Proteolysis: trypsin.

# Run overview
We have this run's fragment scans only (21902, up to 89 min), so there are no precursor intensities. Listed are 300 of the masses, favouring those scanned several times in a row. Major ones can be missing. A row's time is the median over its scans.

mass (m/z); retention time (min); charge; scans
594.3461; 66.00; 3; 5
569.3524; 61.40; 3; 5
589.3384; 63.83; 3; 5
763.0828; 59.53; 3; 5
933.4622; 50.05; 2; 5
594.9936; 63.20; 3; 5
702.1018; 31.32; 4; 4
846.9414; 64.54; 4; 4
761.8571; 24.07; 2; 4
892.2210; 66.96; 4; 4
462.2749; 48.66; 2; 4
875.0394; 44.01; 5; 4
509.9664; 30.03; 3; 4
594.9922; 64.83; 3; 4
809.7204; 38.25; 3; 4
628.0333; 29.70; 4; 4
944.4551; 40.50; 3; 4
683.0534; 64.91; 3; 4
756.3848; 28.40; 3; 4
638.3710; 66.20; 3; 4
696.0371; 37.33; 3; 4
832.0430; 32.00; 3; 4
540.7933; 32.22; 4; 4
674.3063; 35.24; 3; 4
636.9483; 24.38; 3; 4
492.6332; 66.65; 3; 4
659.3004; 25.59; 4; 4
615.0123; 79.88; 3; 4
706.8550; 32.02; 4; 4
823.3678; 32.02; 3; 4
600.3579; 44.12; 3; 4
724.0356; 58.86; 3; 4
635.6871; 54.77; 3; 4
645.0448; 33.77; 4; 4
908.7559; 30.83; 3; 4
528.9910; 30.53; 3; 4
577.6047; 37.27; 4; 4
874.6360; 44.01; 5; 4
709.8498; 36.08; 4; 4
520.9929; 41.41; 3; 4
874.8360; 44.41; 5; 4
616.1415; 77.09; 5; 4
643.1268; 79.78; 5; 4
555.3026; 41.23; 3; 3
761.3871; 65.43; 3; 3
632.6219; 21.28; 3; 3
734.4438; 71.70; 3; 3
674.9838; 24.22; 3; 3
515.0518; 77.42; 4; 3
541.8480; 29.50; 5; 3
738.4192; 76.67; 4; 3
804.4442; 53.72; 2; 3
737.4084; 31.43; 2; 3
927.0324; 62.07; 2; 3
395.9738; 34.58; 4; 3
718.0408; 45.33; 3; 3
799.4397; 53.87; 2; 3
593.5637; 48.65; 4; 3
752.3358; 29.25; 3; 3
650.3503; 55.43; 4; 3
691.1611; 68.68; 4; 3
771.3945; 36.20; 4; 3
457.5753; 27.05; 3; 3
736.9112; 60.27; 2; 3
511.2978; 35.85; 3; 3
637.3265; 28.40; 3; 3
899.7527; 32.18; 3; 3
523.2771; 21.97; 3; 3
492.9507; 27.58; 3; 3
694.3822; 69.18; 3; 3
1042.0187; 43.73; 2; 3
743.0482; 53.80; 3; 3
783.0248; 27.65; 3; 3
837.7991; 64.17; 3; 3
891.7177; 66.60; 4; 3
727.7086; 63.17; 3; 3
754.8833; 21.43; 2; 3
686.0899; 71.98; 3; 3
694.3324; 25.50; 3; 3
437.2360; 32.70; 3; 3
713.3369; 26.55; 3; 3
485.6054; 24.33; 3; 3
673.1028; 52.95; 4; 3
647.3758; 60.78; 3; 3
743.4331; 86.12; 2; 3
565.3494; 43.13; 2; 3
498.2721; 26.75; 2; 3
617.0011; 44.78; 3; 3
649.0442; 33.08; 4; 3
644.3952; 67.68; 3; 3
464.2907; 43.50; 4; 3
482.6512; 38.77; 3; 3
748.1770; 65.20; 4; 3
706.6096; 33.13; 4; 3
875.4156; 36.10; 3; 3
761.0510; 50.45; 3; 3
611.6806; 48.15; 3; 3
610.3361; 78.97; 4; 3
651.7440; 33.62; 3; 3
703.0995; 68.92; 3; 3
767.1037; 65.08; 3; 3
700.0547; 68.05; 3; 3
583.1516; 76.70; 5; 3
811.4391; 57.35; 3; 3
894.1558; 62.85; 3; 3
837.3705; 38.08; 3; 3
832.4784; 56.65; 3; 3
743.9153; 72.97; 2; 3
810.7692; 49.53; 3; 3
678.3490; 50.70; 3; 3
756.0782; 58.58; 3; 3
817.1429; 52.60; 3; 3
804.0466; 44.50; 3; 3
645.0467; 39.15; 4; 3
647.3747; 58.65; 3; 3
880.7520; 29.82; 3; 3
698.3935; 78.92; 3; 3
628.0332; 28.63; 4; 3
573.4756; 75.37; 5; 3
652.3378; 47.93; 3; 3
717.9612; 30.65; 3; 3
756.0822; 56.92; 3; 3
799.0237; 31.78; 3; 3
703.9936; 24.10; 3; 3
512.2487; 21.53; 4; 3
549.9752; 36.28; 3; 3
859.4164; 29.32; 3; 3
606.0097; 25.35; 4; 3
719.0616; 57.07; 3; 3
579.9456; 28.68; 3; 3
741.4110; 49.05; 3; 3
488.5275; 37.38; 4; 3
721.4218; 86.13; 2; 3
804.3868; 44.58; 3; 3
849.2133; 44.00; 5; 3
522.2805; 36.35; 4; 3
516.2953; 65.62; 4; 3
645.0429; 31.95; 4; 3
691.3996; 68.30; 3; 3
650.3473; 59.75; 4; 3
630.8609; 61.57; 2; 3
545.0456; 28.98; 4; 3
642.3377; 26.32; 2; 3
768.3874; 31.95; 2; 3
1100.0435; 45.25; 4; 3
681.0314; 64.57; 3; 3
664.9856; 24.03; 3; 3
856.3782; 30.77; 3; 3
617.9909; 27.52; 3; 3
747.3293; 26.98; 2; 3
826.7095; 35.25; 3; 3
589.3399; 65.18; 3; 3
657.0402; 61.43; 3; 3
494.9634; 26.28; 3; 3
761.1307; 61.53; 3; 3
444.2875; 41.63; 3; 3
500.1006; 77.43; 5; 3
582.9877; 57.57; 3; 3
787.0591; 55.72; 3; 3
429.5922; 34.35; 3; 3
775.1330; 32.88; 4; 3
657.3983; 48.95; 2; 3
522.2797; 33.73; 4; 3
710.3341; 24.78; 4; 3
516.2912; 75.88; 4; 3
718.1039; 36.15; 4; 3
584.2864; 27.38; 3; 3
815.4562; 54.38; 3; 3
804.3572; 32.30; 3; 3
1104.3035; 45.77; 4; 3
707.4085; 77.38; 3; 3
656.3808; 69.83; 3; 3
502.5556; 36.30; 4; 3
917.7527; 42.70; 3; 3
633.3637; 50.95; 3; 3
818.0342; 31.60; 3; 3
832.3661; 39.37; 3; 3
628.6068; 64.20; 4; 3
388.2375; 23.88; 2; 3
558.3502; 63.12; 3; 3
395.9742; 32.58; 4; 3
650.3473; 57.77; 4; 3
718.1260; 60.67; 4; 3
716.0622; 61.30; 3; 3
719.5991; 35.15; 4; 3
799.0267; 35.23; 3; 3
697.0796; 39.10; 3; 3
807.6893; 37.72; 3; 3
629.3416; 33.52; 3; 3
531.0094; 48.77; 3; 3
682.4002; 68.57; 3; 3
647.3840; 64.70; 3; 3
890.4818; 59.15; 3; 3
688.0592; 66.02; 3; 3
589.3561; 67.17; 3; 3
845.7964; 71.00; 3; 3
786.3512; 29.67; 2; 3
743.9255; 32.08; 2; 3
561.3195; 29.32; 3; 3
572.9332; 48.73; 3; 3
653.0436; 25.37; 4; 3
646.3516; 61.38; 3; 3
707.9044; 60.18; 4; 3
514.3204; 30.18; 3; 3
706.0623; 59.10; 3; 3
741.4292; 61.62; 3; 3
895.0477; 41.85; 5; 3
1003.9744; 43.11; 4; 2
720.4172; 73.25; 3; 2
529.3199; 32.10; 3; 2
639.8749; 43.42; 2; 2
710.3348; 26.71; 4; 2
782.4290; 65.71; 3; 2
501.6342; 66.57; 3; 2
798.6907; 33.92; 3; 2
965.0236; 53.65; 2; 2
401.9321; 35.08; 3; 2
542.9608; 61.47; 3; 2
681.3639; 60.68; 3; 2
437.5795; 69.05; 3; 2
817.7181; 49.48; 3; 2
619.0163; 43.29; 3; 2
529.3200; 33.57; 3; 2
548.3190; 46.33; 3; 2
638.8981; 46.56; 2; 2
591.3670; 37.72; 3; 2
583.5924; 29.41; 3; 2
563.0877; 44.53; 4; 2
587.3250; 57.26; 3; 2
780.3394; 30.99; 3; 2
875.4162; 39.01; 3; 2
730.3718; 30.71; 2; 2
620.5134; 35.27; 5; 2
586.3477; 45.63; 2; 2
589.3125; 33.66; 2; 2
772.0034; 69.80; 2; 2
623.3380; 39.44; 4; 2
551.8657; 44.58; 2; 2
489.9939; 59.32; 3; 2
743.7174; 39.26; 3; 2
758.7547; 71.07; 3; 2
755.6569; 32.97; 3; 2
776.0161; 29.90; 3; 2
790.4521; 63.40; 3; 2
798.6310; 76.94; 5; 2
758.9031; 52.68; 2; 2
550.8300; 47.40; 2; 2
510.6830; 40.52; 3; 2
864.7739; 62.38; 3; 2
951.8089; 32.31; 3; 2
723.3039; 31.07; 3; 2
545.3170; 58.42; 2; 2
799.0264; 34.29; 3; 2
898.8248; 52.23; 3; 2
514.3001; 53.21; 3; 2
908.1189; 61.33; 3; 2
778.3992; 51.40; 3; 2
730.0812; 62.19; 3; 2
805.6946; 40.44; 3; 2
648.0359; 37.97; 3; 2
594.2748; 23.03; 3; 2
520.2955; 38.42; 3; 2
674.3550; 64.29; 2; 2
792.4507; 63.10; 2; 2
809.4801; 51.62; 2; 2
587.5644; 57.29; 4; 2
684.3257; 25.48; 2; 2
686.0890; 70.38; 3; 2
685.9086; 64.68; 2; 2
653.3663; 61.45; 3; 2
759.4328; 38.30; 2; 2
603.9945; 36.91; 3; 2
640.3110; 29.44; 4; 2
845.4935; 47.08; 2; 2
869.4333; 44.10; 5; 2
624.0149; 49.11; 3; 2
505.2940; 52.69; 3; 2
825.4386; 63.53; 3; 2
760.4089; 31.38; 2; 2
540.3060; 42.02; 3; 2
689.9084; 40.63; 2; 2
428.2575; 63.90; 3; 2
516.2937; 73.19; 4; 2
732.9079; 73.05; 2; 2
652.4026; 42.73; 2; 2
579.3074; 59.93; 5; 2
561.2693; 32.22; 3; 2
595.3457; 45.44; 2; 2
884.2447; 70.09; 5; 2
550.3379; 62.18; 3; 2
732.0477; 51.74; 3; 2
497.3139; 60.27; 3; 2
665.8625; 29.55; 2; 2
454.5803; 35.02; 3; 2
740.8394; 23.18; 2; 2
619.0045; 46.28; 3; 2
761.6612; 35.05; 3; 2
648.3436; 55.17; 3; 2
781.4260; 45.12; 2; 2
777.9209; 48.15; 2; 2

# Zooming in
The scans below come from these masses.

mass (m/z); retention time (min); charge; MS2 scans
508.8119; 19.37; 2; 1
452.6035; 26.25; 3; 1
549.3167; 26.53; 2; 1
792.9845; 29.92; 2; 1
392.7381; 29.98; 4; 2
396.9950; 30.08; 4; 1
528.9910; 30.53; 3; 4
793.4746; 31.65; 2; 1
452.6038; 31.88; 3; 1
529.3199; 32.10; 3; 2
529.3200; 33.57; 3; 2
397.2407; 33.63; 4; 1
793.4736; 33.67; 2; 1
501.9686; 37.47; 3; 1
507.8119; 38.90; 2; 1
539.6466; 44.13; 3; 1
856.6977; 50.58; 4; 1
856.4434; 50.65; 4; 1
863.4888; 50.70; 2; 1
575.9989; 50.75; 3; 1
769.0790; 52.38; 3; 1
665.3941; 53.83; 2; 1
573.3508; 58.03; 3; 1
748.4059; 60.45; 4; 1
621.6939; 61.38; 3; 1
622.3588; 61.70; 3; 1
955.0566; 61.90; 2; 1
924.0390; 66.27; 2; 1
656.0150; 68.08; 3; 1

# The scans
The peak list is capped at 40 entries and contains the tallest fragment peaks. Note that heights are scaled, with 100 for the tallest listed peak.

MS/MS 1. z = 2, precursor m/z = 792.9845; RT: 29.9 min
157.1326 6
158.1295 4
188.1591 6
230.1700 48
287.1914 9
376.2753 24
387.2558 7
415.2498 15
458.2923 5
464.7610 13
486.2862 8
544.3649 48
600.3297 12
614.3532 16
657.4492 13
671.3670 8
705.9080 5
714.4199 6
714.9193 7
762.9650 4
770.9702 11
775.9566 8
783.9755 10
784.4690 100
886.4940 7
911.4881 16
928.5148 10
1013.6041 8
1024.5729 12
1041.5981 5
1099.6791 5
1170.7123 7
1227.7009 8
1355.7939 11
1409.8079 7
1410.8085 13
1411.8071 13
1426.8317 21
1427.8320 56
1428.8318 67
Potential peptides:
1) (+229.16)-GQANATRIPAK(+229.16) | high
Ion assignments:
230.1700 → tag ion
287.1914 → b1+
376.2753 → y1+
387.2558 → a2+
415.2498 → b2+
458.2923 → a3+
464.7610 → b7++
486.2862 → b3+
544.3649 → y3+
600.3297 → b4+
657.4492 → y4+
671.3670 → b5+
783.9755 → prec-H2O++
784.4690 → prec-NH3++
911.4881 → b7-NH3+
928.5148 → b7+
1013.6041 → a8+
1024.5729 → b8-NH3+
1041.5981 → b8+
1099.6791 → y8+
1170.7123 → y9+

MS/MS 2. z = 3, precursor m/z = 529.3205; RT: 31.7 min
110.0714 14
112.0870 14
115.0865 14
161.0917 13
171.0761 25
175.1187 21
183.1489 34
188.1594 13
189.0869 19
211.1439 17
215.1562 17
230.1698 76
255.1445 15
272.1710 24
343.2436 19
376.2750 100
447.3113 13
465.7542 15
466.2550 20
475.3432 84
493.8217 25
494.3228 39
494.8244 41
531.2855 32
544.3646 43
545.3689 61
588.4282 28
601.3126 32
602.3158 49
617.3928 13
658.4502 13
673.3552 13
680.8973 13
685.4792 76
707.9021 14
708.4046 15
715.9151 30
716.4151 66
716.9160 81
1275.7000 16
Potential peptides:
1) (+229.16)-GQAN(+0.98)ATRIPAK(+229.16) | low
2) (+229.16)-GQ(+0.98)ANATRIPAK(+229.16) | very low
Ion assignments (top candidate):
112.0870 → immonium R-NH3
230.1698 → tag ion
376.2750 → y1+
447.3113 → y2+
544.3646 → y3+
601.3126 → b4+

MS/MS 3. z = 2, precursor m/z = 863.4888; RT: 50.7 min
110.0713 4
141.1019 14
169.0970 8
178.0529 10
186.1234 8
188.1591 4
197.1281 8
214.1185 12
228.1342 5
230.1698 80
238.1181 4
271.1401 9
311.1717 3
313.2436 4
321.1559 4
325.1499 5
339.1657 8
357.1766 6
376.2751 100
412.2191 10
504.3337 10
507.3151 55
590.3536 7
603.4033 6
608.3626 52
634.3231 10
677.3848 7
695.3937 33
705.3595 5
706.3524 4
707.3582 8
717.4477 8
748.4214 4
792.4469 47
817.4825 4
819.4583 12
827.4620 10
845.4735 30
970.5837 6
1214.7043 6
Potential peptides:
1) NVGVAAPFGPVNVQK(+229.16) | fairly high
Ion assignments:
186.1234 → a2+
214.1185 → b2+
228.1342 → int. GVA
230.1698 → tag ion
271.1401 → b3+
311.1717 → int. PVN
376.2751 → y1+
504.3337 → y2+
603.4033 → y3+
717.4477 → y4+
748.4214 → y13-NH3++
970.5837 → y7+
1214.7043 → y9+

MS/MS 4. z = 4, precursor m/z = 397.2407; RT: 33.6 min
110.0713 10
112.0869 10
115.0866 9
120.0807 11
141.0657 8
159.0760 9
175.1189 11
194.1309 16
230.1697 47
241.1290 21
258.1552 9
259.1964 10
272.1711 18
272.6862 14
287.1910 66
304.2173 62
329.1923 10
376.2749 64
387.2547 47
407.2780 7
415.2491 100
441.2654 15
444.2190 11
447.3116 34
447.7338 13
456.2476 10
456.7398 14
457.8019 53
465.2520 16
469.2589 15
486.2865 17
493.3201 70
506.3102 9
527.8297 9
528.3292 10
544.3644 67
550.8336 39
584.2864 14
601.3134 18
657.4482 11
Against scan 1, this peptide measures about 0.98 Da heavier. Shared peaks include that scan's b1+, b2+, b3+, y1+, y3+ and y4+. Shifted by that mass, divided by the ion's charge: that scan's b4+ to 601.3134, b7++ to 465.2520.
Potential peptides:
1) (+229.16)-GQAN(+0.98)ATRIPAK(+229.16) | high
Ion assignments:
112.0869 → immonium R-NH3
230.1697 → tag ion
258.1552 → int. TR
259.1964 → a1+
272.6862 → y3++
287.1910 → b1+
329.1923 → int. ATR
376.2749 → y1+
387.2547 → a2+
407.2780 → y5++
415.2491 → b2+
444.2190 → int. N(+0.98)ATR
447.3116 → y2+
456.2476 → b7-H2O++
456.7398 → b7-NH3++
457.8019 → y6++
465.2520 → b7++
469.2589 → b3-NH3+
486.2865 → b3+
493.3201 → y7++
544.3644 → y3+
550.8336 → y8++
584.2864 → b4-NH3+
601.3134 → b4+
657.4482 → y4+

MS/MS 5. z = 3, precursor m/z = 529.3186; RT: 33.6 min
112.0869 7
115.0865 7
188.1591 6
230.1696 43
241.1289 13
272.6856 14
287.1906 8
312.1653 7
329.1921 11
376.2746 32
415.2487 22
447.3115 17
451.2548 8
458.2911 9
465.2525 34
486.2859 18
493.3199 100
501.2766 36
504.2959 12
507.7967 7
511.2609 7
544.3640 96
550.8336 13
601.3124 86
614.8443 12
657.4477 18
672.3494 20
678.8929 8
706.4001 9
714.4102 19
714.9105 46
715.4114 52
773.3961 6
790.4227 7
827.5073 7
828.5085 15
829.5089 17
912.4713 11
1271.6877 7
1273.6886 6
Same neutral mass as scan 4, at another charge and at about the same time. Recurring here: scan 4's b7++, y1+, y2+, y3+, y3++, y4+, y7++ and y8++.
Potential peptides:
1) (+229.16)-GQAN(+0.98)ATRIPAK(+229.16) | high
Ion assignments:
112.0869 → immonium R-NH3
230.1696 → tag ion
272.6856 → y3++
287.1906 → b1+
329.1921 → int. ATR
376.2746 → y1+
415.2487 → b2+
447.3115 → y2+
458.2911 → a3+
465.2525 → b7++
486.2859 → b3+
493.3199 → y7++
544.3640 → y3+
550.8336 → y8++
601.3124 → b4+
657.4477 → y4+
672.3494 → b5+
773.3961 → b6+
912.4713 → b7-NH3+

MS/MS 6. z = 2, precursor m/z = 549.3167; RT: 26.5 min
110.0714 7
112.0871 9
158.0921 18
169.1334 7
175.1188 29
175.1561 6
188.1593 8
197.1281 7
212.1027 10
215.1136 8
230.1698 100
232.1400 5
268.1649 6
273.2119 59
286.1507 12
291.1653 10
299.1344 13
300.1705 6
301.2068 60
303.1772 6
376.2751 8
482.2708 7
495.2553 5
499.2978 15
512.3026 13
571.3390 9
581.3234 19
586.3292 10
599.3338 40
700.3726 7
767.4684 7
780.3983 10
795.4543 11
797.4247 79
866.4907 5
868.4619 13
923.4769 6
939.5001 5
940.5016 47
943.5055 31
Potential peptides:
1) (+229.16)-APNSPVAGR | high
Ion assignments:
112.0871 → immonium R-NH3
158.0921 → y1-NH3+
169.1334 → int. PV-CO
175.1188 → y1+
197.1281 → int. PV
212.1027 → int. PN
215.1136 → y2-NH3+
230.1698 → tag ion
232.1400 → y2+
268.1649 → int. PVA
273.2119 → a1+
286.1507 → y3-NH3+
299.1344 → int. PNS
301.2068 → b1+
303.1772 → y3+
482.2708 → y5-NH3+
495.2553 → int. PNSPV
499.2978 → y5+
512.3026 → b3+
571.3390 → a4+
581.3234 → b4-H2O+
586.3292 → y6+
599.3338 → b4+
700.3726 → y7+
780.3983 → y8-NH3+
795.4543 → b6+
797.4247 → y8+
866.4907 → b7+

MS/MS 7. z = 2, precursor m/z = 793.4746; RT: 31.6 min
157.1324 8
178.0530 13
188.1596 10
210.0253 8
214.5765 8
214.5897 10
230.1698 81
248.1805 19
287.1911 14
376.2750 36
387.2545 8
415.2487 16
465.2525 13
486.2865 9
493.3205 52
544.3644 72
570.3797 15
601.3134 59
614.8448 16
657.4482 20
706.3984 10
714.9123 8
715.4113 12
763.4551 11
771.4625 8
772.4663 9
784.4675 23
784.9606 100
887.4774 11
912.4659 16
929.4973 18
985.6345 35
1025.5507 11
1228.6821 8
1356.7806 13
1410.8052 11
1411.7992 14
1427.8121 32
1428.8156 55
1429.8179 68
The same neutral mass as scan 5, at another charge, but 2 min earlier. Shared peaks include scan 5's b2+, b3+, b4+, b7++, y1+, y3+, y4+ and y7++.
Potential peptides:
1) (+229.16)-GQAN(+0.98)ATRIPAK(+229.16) | high
Ion assignments:
230.1698 → tag ion
287.1911 → b1+
376.2750 → y1+
387.2545 → a2+
415.2487 → b2+
465.2525 → b7++
486.2865 → b3+
493.3205 → y7++
544.3644 → y3+
601.3134 → b4+
657.4482 → y4+
784.4675 → prec-H2O++
784.9606 → prec-NH3++
912.4659 → b7-NH3+
929.4973 → b7+
985.6345 → y7+
1025.5507 → b8-NH3+

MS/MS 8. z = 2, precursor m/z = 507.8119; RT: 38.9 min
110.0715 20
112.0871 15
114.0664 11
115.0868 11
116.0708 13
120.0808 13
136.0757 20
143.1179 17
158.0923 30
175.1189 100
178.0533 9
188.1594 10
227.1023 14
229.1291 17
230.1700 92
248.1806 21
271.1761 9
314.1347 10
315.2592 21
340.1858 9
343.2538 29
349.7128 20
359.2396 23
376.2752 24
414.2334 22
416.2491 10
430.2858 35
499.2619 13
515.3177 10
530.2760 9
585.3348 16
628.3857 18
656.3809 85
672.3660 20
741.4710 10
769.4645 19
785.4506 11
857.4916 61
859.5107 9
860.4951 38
Potential peptides:
1) (+229.16)-LSPEIAR | fairly high
Ion assignments:
112.0871 → immonium R-NH3
158.0923 → y1-NH3+
175.1189 → y1+
227.1023 → int. PE
229.1291 → y2-NH3+
230.1700 → tag ion
314.1347 → int. SPE
315.2592 → a1+
340.1858 → int. PEI
343.2538 → b1+
359.2396 → y3+
430.2858 → b2+
585.3348 → y5+
628.3857 → a4+
656.3809 → b4+
672.3660 → y6+
741.4710 → a5+
769.4645 → b5+

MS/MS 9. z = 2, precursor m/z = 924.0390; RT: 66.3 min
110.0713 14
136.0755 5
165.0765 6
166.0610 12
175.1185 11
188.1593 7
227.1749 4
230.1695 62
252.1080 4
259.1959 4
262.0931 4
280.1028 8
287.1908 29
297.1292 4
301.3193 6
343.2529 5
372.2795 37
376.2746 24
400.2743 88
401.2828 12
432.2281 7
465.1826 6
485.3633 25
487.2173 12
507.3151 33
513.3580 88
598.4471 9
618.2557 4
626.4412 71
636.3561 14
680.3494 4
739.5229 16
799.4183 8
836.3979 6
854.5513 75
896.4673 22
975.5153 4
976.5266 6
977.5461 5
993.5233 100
Potential peptides:
1) (+229.16)-GLILIDPPYEMK(+229.16) | high
Ion assignments:
136.0755 → immonium Y
227.1749 → int. LI
230.1695 → tag ion
259.1959 → a1+
287.1908 → b1+
372.2795 → a2+
376.2746 → y1+
400.2743 → b2+
485.3633 → a3+
487.2173 → int. PPYE
507.3151 → y2+
513.3580 → b3+
598.4471 → a4+
618.2557 → int. PPYEM
626.4412 → b4+
636.3561 → y3+
739.5229 → b5+
799.4183 → y4+
854.5513 → b6+
896.4673 → y5+
975.5153 → y6-H2O+
993.5233 → y6+

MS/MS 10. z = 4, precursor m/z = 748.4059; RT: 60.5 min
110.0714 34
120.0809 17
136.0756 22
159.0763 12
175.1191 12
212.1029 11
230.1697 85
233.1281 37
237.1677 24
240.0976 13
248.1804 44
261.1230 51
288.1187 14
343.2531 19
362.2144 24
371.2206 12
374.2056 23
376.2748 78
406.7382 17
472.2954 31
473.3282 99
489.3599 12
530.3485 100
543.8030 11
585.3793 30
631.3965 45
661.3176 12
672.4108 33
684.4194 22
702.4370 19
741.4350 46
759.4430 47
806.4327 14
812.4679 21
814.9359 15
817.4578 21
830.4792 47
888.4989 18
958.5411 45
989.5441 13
Potential peptides:
1) (+229.16)-IELSSAQQTDVNLPYITADATGPK(+229.16) | high
Ion assignments:
136.0756 → immonium Y
159.0763 → int. SA
230.1697 → tag ion
233.1281 → int. PY-CO
237.1677 → y2++
261.1230 → int. PY
288.1187 → int. TAD
343.2531 → b1+
374.2056 → int. LPY
376.2748 → y1+
472.2954 → b2+
473.3282 → y2+
530.3485 → y3+
585.3793 → b3+
631.3965 → y4+
661.3176 → int. PYITAD
672.4108 → b4+
684.4194 → y5-H2O+
702.4370 → y5+
741.4350 → b5-H2O+
759.4430 → b5+
812.4679 → b6-H2O+
817.4578 → y6+
830.4792 → b6+
888.4989 → y7+
958.5411 → b7+
989.5441 → y8+

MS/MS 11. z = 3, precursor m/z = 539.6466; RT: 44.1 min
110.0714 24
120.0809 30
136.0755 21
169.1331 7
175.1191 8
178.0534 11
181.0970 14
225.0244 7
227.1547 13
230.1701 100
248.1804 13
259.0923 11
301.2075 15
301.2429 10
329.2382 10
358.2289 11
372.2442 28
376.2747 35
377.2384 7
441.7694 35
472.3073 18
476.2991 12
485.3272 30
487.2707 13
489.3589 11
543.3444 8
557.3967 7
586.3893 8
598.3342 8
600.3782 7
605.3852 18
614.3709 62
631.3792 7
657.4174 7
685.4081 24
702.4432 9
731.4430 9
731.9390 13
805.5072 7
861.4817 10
Potential peptides:
1) (+229.16)-AAIEAAGGK(+229.16)IEE | high
Ion assignments:
230.1701 → tag ion
259.0923 → y2-H2O+
301.2075 → b1+
372.2442 → b2+
472.3073 → int. GGK(+229.16)
485.3272 → b3+
543.3444 → int. AGGK(+229.16)
614.3709 → b4+
657.4174 → a5+
685.4081 → b5+
861.4817 → y6+

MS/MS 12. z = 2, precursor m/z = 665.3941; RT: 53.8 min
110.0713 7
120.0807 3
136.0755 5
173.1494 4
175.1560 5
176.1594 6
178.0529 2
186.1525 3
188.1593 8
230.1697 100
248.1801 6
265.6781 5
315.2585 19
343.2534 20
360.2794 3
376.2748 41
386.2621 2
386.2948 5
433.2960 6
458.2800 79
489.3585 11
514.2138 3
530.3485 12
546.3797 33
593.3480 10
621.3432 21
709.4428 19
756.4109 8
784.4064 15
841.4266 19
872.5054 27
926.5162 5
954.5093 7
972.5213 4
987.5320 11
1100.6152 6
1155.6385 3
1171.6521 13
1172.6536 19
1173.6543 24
Potential peptides:
1) (+229.16)-LDYYGLK(+229.16) | high
Ion assignments:
136.0755 → immonium Y
230.1697 → tag ion
315.2585 → a1+
343.2534 → b1+
376.2748 → y1+
458.2800 → b2+
489.3585 → y2+
546.3797 → y3+
593.3480 → a3+
621.3432 → b3+
709.4428 → y4+
756.4109 → a4+
784.4064 → b4+
841.4266 → b5+
872.5054 → y5+
926.5162 → a6+
954.5093 → b6+
987.5320 → y6+

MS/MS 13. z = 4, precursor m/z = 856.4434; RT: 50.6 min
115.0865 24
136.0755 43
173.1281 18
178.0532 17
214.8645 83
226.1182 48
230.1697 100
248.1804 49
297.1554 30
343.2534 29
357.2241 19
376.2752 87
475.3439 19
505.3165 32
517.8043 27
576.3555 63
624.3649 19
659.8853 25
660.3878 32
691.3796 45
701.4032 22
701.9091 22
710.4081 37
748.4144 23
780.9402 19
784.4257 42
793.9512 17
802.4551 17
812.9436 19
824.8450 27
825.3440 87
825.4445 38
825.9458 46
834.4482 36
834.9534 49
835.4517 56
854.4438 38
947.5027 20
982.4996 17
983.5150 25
Potential peptides:
1) (+229.16)-GAPRPLPDTLATM(+15.99)TPQAYNSIQYDAEK(+229.16) | fairly high
Ion assignments:
136.0755 → immonium Y
230.1697 → tag ion
297.1554 → int. PQA
376.2752 → y1+
505.3165 → y2+
576.3555 → y3+
624.3649 → b10++
659.8853 → b11++
660.3878 → b11++ 13C
691.3796 → y4+
701.4032 → b12-H2O++
701.9091 → b12-H2O++ 13C
710.4081 → b12++
825.4445 → b14-H2O++
825.9458 → b14-H2O++ 13C
834.4482 → b14++
834.9534 → b14++ 13C
835.4517 → b14++ 13C2
854.4438 → y5+
982.4996 → y6+

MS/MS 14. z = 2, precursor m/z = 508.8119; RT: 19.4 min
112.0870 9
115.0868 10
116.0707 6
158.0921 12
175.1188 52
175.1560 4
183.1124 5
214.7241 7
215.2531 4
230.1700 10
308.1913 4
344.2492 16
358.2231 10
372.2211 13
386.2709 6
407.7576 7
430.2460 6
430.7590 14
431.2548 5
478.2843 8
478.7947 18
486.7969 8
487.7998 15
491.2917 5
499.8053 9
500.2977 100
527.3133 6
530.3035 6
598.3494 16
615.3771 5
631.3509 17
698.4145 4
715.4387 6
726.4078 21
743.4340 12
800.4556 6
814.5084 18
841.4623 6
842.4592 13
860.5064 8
Potential peptides:
1) (+229.16)-RTGAQVR | fairly high
Ion assignments:
112.0870 → immonium R-NH3
158.0921 → y1-NH3+
175.1188 → y1+
230.1700 → tag ion
308.1913 → b4++
372.2211 → b5++
386.2709 → b1+
499.8053 → prec-H2O++
500.2977 → prec-NH3++
527.3133 → b3-NH3+
530.3035 → y5+
598.3494 → b4-NH3+
615.3771 → b4+
631.3509 → y6+
715.4387 → a5+
726.4078 → b5-NH3+
743.4340 → b5+

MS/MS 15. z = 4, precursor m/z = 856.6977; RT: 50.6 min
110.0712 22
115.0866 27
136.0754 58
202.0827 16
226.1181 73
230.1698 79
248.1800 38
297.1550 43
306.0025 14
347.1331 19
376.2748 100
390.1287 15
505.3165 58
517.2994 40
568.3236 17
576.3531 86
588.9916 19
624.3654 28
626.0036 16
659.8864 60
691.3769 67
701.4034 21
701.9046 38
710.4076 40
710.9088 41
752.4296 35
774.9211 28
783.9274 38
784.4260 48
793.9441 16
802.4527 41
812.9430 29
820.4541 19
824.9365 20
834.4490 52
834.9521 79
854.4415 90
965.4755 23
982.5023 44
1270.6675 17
Potential peptides:
1) (+229.16)-GAPRPLPDTLATM(+15.99)TPQAYNSIQYDAEK(+229.16) selected as M+1 | fairly high
Ion assignments:
136.0754 → immonium Y
202.0827 → int. NS
226.1181 → int. PQ
230.1698 → tag ion
297.1550 → int. PQA
376.2748 → y1+
505.3165 → y2+
517.2994 → b8++
576.3531 → y3+
624.3654 → b10++
659.8864 → b11++
691.3769 → y4+
701.4034 → b12-H2O++
701.9046 → b12-H2O++ 13C
710.4076 → b12++
710.9088 → b12++ 13C
774.9211 → b13-H2O++
783.9274 → b13++
784.4260 → b13++ 13C
834.4490 → b14++
834.9521 → b14++ 13C
854.4415 → y5+
965.4755 → y6-NH3+
982.5023 → y6+

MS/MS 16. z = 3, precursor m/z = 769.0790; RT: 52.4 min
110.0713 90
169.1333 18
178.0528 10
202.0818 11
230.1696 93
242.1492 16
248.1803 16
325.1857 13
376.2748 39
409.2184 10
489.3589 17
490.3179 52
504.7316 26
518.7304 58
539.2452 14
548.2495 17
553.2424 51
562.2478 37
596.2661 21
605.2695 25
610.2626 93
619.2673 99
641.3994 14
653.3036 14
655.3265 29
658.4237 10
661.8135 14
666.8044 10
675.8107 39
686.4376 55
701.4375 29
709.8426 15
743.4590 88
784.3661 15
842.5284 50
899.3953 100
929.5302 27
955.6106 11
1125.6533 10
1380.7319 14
Potential peptides:
1) (+229.16)-YFDEDHSNLIVGPVNK(+229.16) | high
Ion assignments:
110.0713 → immonium H
202.0818 → int. SN
230.1696 → tag ion
376.2748 → y1+
490.3179 → y2+
518.7304 → b6++
553.2424 → b7-H2O++
562.2478 → b7++
610.2626 → b8-H2O++
619.2673 → b8++
655.3265 → b3+
666.8044 → b9-H2O++
675.8107 → b9++
686.4376 → y4+
743.4590 → y5+
784.3661 → b4+
842.5284 → y6+
899.3953 → b5+
955.6106 → y7+

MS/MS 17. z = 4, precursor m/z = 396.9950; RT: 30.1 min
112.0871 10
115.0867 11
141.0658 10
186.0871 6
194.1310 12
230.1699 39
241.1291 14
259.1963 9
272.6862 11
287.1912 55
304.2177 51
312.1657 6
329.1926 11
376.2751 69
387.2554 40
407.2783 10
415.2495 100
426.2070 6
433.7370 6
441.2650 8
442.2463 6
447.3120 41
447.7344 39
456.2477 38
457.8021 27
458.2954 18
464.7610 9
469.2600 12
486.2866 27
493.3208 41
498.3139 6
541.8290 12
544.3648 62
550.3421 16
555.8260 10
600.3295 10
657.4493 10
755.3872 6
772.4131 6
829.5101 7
The same neutral mass as scan 1, in a different charge state and at about the same time. Shared peaks include that scan's b1+, b2+, b3+, b4+, b7++, y1+, y3+ and y4+.
Potential peptides:
1) (+229.16)-GQANATRIPAK(+229.16) | high
Ion assignments:
112.0871 → immonium R-NH3
186.0871 → int. AN
230.1699 → tag ion
259.1963 → a1+
272.6862 → y3++
287.1912 → b1+
329.1926 → int. ATR
376.2751 → y1+
387.2554 → a2+
407.2783 → y5++
415.2495 → b2+
447.3120 → y2+
456.2477 → b7-NH3++
457.8021 → y6++
458.2954 → a3+
464.7610 → b7++
469.2600 → b3-NH3+
486.2866 → b3+
493.3208 → y7++
541.8290 → y8-NH3++
544.3648 → y3+
550.3421 → y8++
600.3295 → b4+
657.4493 → y4+
755.3872 → b6-NH3+
772.4131 → b6+

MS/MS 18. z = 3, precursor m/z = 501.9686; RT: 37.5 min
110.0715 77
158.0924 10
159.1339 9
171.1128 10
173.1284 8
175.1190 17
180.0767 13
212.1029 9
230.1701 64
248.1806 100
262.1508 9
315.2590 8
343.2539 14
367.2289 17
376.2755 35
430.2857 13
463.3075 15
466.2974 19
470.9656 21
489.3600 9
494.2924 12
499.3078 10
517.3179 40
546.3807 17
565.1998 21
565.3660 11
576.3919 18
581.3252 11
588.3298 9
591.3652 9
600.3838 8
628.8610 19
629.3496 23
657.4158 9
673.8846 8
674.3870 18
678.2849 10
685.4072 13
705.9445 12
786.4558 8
Potential peptides: no confident match

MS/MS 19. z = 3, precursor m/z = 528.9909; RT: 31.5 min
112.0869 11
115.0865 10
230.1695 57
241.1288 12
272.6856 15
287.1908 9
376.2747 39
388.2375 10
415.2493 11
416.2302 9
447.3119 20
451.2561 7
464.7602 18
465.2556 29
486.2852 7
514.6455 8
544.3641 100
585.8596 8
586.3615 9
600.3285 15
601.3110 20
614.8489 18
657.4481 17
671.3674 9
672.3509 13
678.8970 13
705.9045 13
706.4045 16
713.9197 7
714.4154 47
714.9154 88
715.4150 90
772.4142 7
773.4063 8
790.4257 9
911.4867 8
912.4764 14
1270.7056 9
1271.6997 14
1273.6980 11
Same neutral mass as scan 17, at another charge. Shared peaks include scan 17's b4+, b6+, b7++, y1+, y2+, y3+, y3++ and y4+.
Potential peptides:
1) (+229.16)-GQANATRIPAK(+229.16) | high
Ion assignments:
112.0869 → immonium R-NH3
230.1695 → tag ion
272.6856 → y3++
287.1908 → b1+
376.2747 → y1+
415.2493 → b2+
447.3119 → y2+
464.7602 → b7++
486.2852 → b3+
544.3641 → y3+
585.8596 → y9++
586.3615 → y9++ 13C
600.3285 → b4+
657.4481 → y4+
671.3674 → b5+
772.4142 → b6+
911.4867 → b7-NH3+

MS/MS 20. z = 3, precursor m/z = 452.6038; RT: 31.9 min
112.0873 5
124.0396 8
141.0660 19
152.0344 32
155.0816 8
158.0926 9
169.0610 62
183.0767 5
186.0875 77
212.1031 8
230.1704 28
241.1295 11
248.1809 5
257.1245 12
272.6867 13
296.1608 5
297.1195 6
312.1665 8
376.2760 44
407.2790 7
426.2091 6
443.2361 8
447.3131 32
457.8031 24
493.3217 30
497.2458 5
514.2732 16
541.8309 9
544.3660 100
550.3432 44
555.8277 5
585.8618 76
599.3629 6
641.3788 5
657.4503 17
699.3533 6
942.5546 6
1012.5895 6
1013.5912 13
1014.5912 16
Against scan 19, the neutral mass is about 229.16 Da lighter. Shared peaks include that scan's y1+, y2+, y3+, y3++, y4+ and y9++. Shifted by that mass: scan 19's b2+ to 186.0875, b3+ to 257.1245.
Potential peptides:
1) GQANATRIPAK(+229.16) | high
Ion assignments:
112.0873 → immonium R-NH3
158.0926 → a2+
169.0610 → b2-NH3+
186.0875 → b2+
230.1704 → tag ion
257.1245 → b3+
272.6867 → y3++
376.2760 → y1+
407.2790 → y5++
443.2361 → int. NATR
447.3131 → y2+
457.8031 → y6++
493.3217 → y7++
541.8309 → y8-NH3++
544.3660 → y3+
550.3432 → y8++
585.8618 → y9++
641.3788 → y10-NH3++
657.4503 → y4+
699.3533 → b7+

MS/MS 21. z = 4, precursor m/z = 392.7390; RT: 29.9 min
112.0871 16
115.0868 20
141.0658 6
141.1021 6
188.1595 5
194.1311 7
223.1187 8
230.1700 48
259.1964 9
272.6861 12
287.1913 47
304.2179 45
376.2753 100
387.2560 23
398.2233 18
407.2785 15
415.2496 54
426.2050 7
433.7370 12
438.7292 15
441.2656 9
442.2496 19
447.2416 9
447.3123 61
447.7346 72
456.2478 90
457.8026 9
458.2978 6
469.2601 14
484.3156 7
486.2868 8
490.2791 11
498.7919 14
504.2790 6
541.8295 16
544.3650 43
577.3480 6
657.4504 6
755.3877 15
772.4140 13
Against scan 19, this peptide measures about 17.02 Da lighter. The peaks in common include that scan's b1+, b2+, b3+, y1+, y2+, y3+, y3++ and y4+. Moved by the same mass, divided by the ion's charge: scan 19's b6+ to 755.3877, b7++ to 456.2478, y9++ to 577.3480.
Potential peptides:
1) (+229.16)-GQAN(-17.03)ATRIPAK(+229.16) | medium
Ion assignments:
112.0871 → immonium R-NH3
230.1700 → tag ion
259.1964 → a1+
272.6861 → y3++
287.1913 → b1+
376.2753 → y1+
387.2560 → a2+
398.2233 → b2-NH3+
407.2785 → y5++
415.2496 → b2+
447.2416 → b7-H2O++
447.3123 → y2+
447.7346 → b7-NH3++
456.2478 → b7++
457.8026 → y6++
469.2601 → b3-NH3+
484.3156 → y7-H2O++
486.2868 → b3+
504.2790 → b8-NH3++
541.8295 → y8++
544.3650 → y3+
577.3480 → y9++
657.4504 → y4+
755.3877 → b6+

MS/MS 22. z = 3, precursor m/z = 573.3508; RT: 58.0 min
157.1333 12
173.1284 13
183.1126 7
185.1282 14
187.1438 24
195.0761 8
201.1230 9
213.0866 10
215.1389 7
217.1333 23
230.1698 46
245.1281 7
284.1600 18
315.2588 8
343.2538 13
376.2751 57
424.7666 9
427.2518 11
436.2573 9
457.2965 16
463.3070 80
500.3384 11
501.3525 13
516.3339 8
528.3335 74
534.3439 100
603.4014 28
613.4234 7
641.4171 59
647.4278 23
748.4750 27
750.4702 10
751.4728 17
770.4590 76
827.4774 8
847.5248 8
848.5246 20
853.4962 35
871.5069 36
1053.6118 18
Potential peptides:
1) (+229.16)-INALETVTIASK(+229.16) | high
Ion assignments:
157.1333 → int. AL-CO
173.1284 → int. TV-CO
183.1126 → int. TV-H2O
185.1282 → int. AL
187.1438 → int. TI-CO
201.1230 → int. TV
215.1389 → int. TI
230.1698 → tag ion
315.2588 → a1+
343.2538 → b1+
376.2751 → y1+
457.2965 → b2+
463.3070 → y2+
500.3384 → a3+
516.3339 → y3-H2O+
528.3335 → b3+
534.3439 → y3+
613.4234 → a4+
641.4171 → b4+
647.4278 → y4+
748.4750 → y5+
770.4590 → b5+
853.4962 → b6-H2O+
871.5069 → b6+
1053.6118 → b8-H2O+

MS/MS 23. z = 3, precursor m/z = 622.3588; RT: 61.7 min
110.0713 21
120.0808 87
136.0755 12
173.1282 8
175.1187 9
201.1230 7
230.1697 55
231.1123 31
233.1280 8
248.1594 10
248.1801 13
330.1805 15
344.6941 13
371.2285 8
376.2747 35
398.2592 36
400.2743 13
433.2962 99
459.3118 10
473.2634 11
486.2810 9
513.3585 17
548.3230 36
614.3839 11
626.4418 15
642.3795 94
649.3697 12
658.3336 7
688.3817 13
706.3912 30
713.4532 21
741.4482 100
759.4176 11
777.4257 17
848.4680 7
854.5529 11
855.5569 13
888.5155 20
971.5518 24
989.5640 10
Potential peptides:
1) (+229.16)-PAPFVFTVAGTNGK(+229.16) selected as M+1 | fairly high
Ion assignments:
120.0808 → immonium F
173.1282 → int. TV-CO
201.1230 → int. TV
230.1697 → tag ion
344.6941 → y5-NH3++
376.2747 → y1+
398.2592 → b2+
433.2962 → y2+
614.3839 → a4+
642.3795 → b4+
688.3817 → y5-NH3+
713.4532 → a5+
741.4482 → b5+
759.4176 → y6-NH3+
888.5155 → b6+
971.5518 → b7-H2O+
989.5640 → b7+

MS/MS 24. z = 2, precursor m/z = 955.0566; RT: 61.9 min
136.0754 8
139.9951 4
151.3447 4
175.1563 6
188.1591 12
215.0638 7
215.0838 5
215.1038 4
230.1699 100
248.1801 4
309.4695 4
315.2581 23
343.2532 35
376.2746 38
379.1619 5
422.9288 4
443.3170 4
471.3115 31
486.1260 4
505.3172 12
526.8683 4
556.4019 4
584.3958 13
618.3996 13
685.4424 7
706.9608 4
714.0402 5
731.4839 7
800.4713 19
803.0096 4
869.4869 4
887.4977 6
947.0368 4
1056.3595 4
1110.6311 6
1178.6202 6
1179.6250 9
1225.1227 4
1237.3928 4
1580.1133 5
Potential peptides:
1) (+229.16)-LQLTDSYQLLEK(+229.16) | high
Ion assignments:
136.0754 → immonium Y
230.1699 → tag ion
315.2581 → a1+
343.2532 → b1+
376.2746 → y1+
379.1619 → int. SYQ
443.3170 → a2+
471.3115 → b2+
505.3172 → y2+
556.4019 → a3+
584.3958 → b3+
618.3996 → y3+
685.4424 → b4+
731.4839 → y4+
800.4713 → b5+
869.4869 → b6-H2O+
887.4977 → b6+
1178.6202 → b8+

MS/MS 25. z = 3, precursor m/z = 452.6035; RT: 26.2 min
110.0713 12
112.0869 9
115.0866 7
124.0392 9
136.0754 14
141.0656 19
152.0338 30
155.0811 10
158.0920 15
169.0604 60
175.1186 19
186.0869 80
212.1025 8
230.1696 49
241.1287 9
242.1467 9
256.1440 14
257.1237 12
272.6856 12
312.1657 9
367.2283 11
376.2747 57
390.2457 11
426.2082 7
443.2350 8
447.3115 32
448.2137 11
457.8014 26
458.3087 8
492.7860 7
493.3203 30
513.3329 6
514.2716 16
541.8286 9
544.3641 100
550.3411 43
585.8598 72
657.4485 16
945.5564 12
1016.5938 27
Same precursor as scan 20, but 6 min earlier. Recurring here: that scan's y2+, y3+, y3++, y4+, y6++, y7++, y8++ and y9++.
Potential peptides:
1) GQANATRIPAK(+229.16) | high
Ion assignments:
112.0869 → immonium R-NH3
158.0920 → a2+
169.0604 → b2-NH3+
186.0869 → b2+
230.1696 → tag ion
257.1237 → b3+
272.6856 → y3++
367.2283 → y8+++
376.2747 → y1+
443.2350 → int. NATR
447.3115 → y2+
457.8014 → y6++
493.3203 → y7++
541.8286 → y8-NH3++
544.3641 → y3+
550.3411 → y8++
585.8598 → y9++
657.4485 → y4+

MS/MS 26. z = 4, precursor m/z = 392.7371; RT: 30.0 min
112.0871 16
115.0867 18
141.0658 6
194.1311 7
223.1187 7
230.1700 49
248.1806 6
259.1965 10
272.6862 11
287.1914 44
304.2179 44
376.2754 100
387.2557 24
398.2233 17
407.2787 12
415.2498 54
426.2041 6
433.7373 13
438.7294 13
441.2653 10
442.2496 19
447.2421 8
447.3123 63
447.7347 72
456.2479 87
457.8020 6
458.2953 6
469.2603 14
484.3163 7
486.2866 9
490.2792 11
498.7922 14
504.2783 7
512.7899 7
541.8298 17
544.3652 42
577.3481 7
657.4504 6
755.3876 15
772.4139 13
Against scan 19, the neutral mass is about 17.03 Da lighter. Shared peaks include that scan's b1+, b2+, b3+, y1+, y2+, y3+, y3++ and y4+. Shifted by that mass, divided by the ion's charge: scan 19's b6+ to 755.3876, b7++ to 456.2479, y9++ to 577.3481.
Potential peptides:
1) (+229.16)-GQAN(-17.03)ATRIPAK(+229.16) | medium
Ion assignments:
112.0871 → immonium R-NH3
230.1700 → tag ion
259.1965 → a1+
272.6862 → y3++
287.1914 → b1+
376.2754 → y1+
387.2557 → a2+
398.2233 → b2-NH3+
407.2787 → y5++
415.2498 → b2+
447.2421 → b7-H2O++
447.3123 → y2+
447.7347 → b7-NH3++
456.2479 → b7++
457.8020 → y6++
458.2953 → a3+
469.2603 → b3-NH3+
484.3163 → y7-H2O++
486.2866 → b3+
504.2783 → b8-NH3++
512.7899 → b8++
541.8298 → y8++
544.3652 → y3+
577.3481 → y9++
657.4504 → y4+
755.3876 → b6+

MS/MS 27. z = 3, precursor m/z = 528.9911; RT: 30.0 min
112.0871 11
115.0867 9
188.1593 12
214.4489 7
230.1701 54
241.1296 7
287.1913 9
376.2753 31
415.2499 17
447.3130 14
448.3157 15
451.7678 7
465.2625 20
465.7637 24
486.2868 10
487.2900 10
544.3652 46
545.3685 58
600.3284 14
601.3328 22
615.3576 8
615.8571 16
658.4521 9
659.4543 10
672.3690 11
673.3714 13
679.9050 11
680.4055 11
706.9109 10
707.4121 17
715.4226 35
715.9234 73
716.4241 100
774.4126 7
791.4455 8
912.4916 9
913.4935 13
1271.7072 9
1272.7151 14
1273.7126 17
The same neutral mass as scan 17, in a different charge state and at about the same time. Shared peaks include scan 17's b1+, b2+, b3+, b4+, y1+, y2+ and y3+.
Potential peptides:
1) (+229.16)-GQANATRIPAK(+229.16) | high
Ion assignments:
112.0871 → immonium R-NH3
230.1701 → tag ion
287.1913 → b1+
376.2753 → y1+
415.2499 → b2+
447.3130 → y2+
486.2868 → b3+
544.3652 → y3+
600.3284 → b4+

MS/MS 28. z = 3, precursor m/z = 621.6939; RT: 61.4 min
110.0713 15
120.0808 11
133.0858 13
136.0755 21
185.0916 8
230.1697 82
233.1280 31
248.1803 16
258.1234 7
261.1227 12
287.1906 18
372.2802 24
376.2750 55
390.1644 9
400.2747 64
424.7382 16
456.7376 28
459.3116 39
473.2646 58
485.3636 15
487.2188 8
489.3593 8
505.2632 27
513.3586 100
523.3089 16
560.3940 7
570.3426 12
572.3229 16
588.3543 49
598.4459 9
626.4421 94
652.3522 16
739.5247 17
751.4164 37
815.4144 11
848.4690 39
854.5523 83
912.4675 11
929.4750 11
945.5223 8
Compared with scan 9, the neutral mass is about 16.00 Da heavier. The peaks in common include that scan's b1+, b2+, b3+, b4+, b5+, b6+ and y1+. Shifted by that mass: scan 9's y2+ to 523.3089, y3+ to 652.3522, y4+ to 815.4144, y5+ to 912.4675.
Potential peptides:
1) (+229.16)-GLILIDPPYEM(+15.99)K(+229.16) | high
Ion assignments:
136.0755 → immonium Y
230.1697 → tag ion
233.1280 → int. PY-CO
261.1227 → int. PY
287.1906 → b1+
372.2802 → a2+
376.2750 → y1+
390.1644 → int. PYE
400.2747 → b2+
424.7382 → y5-CH4SO++
456.7376 → y5++
459.3116 → y2-CH4SO+
473.2646 → y6-CH4SO++
485.3636 → a3+
487.2188 → int. PPYE
505.2632 → y6++
513.3586 → b3+
523.3089 → y2+
588.3543 → y3-CH4SO+
598.4459 → a4+
626.4421 → b4+
652.3522 → y3+
739.5247 → b5+
751.4164 → y4-CH4SO+
815.4144 → y4+
848.4690 → y5-CH4SO+
854.5523 → b6+
912.4675 → y5+
945.5223 → y6-CH4SO+

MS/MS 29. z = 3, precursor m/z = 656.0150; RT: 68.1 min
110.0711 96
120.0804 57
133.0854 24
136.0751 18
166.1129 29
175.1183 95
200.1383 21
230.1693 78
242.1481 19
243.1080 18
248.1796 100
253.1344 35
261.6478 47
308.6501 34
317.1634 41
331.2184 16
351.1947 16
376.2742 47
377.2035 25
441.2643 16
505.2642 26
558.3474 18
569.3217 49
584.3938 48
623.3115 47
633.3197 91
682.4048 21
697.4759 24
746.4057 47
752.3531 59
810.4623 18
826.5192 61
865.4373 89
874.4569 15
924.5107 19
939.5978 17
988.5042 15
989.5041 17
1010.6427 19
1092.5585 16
Potential peptides:
1) (+229.16)-M(+15.99)QQLQNIIETAFER | high
Ion assignments:
120.0804 → immonium F
175.1183 → y1+
230.1693 → tag ion
377.2035 → b1+
441.2643 → b2-CH4SO+
505.2642 → b2+
569.3217 → b3-CH4SO+
623.3115 → y5+
633.3197 → b3+
682.4048 → b4-CH4SO+
746.4057 → b4+
752.3531 → y6+
810.4623 → b5-CH4SO+
865.4373 → y7+
874.4569 → b5+
924.5107 → b6-CH4SO+
988.5042 → b6+
989.5041 → b6+ 13C
1092.5585 → y9+
Likely interfering peptide: (+229.16)-ILQIELAVLPDSDRR, 3+, precursor 656.39. Ions: y2+ 331.2184, b3+ 584.3938, b4+ 697.4759, b5+ 826.5192, b6+ 939.5978, b7+ 1010.6427

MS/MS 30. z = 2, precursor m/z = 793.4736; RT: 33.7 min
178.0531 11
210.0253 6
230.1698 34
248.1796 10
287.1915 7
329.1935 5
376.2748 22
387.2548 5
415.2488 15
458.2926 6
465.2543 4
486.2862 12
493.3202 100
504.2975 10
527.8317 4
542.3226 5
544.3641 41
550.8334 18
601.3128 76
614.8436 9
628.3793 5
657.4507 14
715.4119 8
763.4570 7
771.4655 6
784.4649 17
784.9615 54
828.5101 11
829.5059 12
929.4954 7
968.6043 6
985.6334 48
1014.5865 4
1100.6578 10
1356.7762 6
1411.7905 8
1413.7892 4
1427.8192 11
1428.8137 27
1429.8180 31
The same neutral mass as scan 4, in a different charge state and at about the same time. The peaks in common include that scan's b3+, b4+, b7++, y1+, y3+, y4+, y7++ and y8++.
Potential peptides:
1) (+229.16)-GQAN(+0.98)ATRIPAK(+229.16) | high
Ion assignments:
230.1698 → tag ion
287.1915 → b1+
329.1935 → int. ATR
376.2748 → y1+
387.2548 → a2+
415.2488 → b2+
458.2926 → a3+
465.2543 → b7++
486.2862 → b3+
493.3202 → y7++
542.3226 → y8-NH3++
544.3641 → y3+
550.8334 → y8++
601.3128 → b4+
657.4507 → y4+
784.4649 → prec-H2O++
784.9615 → prec-NH3++
929.4954 → b7+
968.6043 → y7-NH3+
985.6334 → y7+
1100.6578 → y8+

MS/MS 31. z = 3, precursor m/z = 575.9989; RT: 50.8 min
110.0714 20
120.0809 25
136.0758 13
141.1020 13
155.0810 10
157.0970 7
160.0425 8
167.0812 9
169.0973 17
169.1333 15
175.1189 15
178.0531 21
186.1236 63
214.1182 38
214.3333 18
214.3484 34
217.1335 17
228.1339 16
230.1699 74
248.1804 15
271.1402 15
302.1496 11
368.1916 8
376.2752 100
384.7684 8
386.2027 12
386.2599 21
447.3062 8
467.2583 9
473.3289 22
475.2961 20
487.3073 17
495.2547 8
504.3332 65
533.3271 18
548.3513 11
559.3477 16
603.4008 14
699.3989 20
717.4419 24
Same neutral mass as scan 3, at another charge and at about the same time. The peaks in common include that scan's b2+, b3+, y1+, y2+, y3+ and y4+.
Potential peptides:
1) NVGVAAPFGPVNVQK(+229.16) | fairly high
Ion assignments:
120.0809 → immonium F
141.1020 → int. AP-CO
155.0810 → int. GP
157.0970 → int. VG
169.0973 → int. AP
186.1236 → a2+
214.1182 → b2+
228.1339 → int. VQ
230.1699 → tag ion
271.1402 → b3+
302.1496 → int. PFG
368.1916 → int. GPVN
376.2752 → y1+
487.3073 → y2-NH3+
495.2547 → b6-NH3+
504.3332 → y2+
603.4008 → y3+
717.4419 → y4+

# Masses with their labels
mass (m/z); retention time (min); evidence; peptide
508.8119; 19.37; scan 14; (+229.16)-RTGAQVR
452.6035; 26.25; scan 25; GQANATRIPAK(+229.16)
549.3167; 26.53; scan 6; (+229.16)-APNSPVAGR
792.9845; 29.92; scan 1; (+229.16)-GQANATRIPAK(+229.16)
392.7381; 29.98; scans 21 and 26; (+229.16)-GQAN(-17.03)ATRIPAK(+229.16) (uncertain)
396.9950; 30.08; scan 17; (+229.16)-GQANATRIPAK(+229.16)
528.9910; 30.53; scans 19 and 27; (+229.16)-GQANATRIPAK(+229.16)
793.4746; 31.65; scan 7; (+229.16)-GQAN(+0.98)ATRIPAK(+229.16)
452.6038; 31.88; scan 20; GQANATRIPAK(+229.16)
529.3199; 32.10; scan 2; (+229.16)-GQAN(+0.98)ATRIPAK(+229.16) (only a guess)
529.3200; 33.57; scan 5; (+229.16)-GQAN(+0.98)ATRIPAK(+229.16)
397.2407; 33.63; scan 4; (+229.16)-GQAN(+0.98)ATRIPAK(+229.16)
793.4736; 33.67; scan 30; (+229.16)-GQAN(+0.98)ATRIPAK(+229.16)
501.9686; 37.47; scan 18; unknown
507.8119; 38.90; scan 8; (+229.16)-LSPEIAR
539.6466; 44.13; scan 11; (+229.16)-AAIEAAGGK(+229.16)IEE
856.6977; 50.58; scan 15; (+229.16)-GAPRPLPDTLATM(+15.99)TPQAYNSIQYDAEK(+229.16) selected as M+1
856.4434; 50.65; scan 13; (+229.16)-GAPRPLPDTLATM(+15.99)TPQAYNSIQYDAEK(+229.16)
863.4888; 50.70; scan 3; NVGVAAPFGPVNVQK(+229.16)
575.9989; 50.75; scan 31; NVGVAAPFGPVNVQK(+229.16)
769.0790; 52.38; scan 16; (+229.16)-YFDEDHSNLIVGPVNK(+229.16)
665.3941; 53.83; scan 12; (+229.16)-LDYYGLK(+229.16)
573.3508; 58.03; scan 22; (+229.16)-INALETVTIASK(+229.16)
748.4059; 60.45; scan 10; (+229.16)-IELSSAQQTDVNLPYITADATGPK(+229.16)
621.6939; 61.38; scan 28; (+229.16)-GLILIDPPYEM(+15.99)K(+229.16)
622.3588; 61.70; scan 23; (+229.16)-PAPFVFTVAGTNGK(+229.16) selected as M+1
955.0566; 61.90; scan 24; (+229.16)-LQLTDSYQLLEK(+229.16)
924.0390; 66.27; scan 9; (+229.16)-GLILIDPPYEMK(+229.16)
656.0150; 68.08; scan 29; (+229.16)-M(+15.99)QQLQNIIETAFER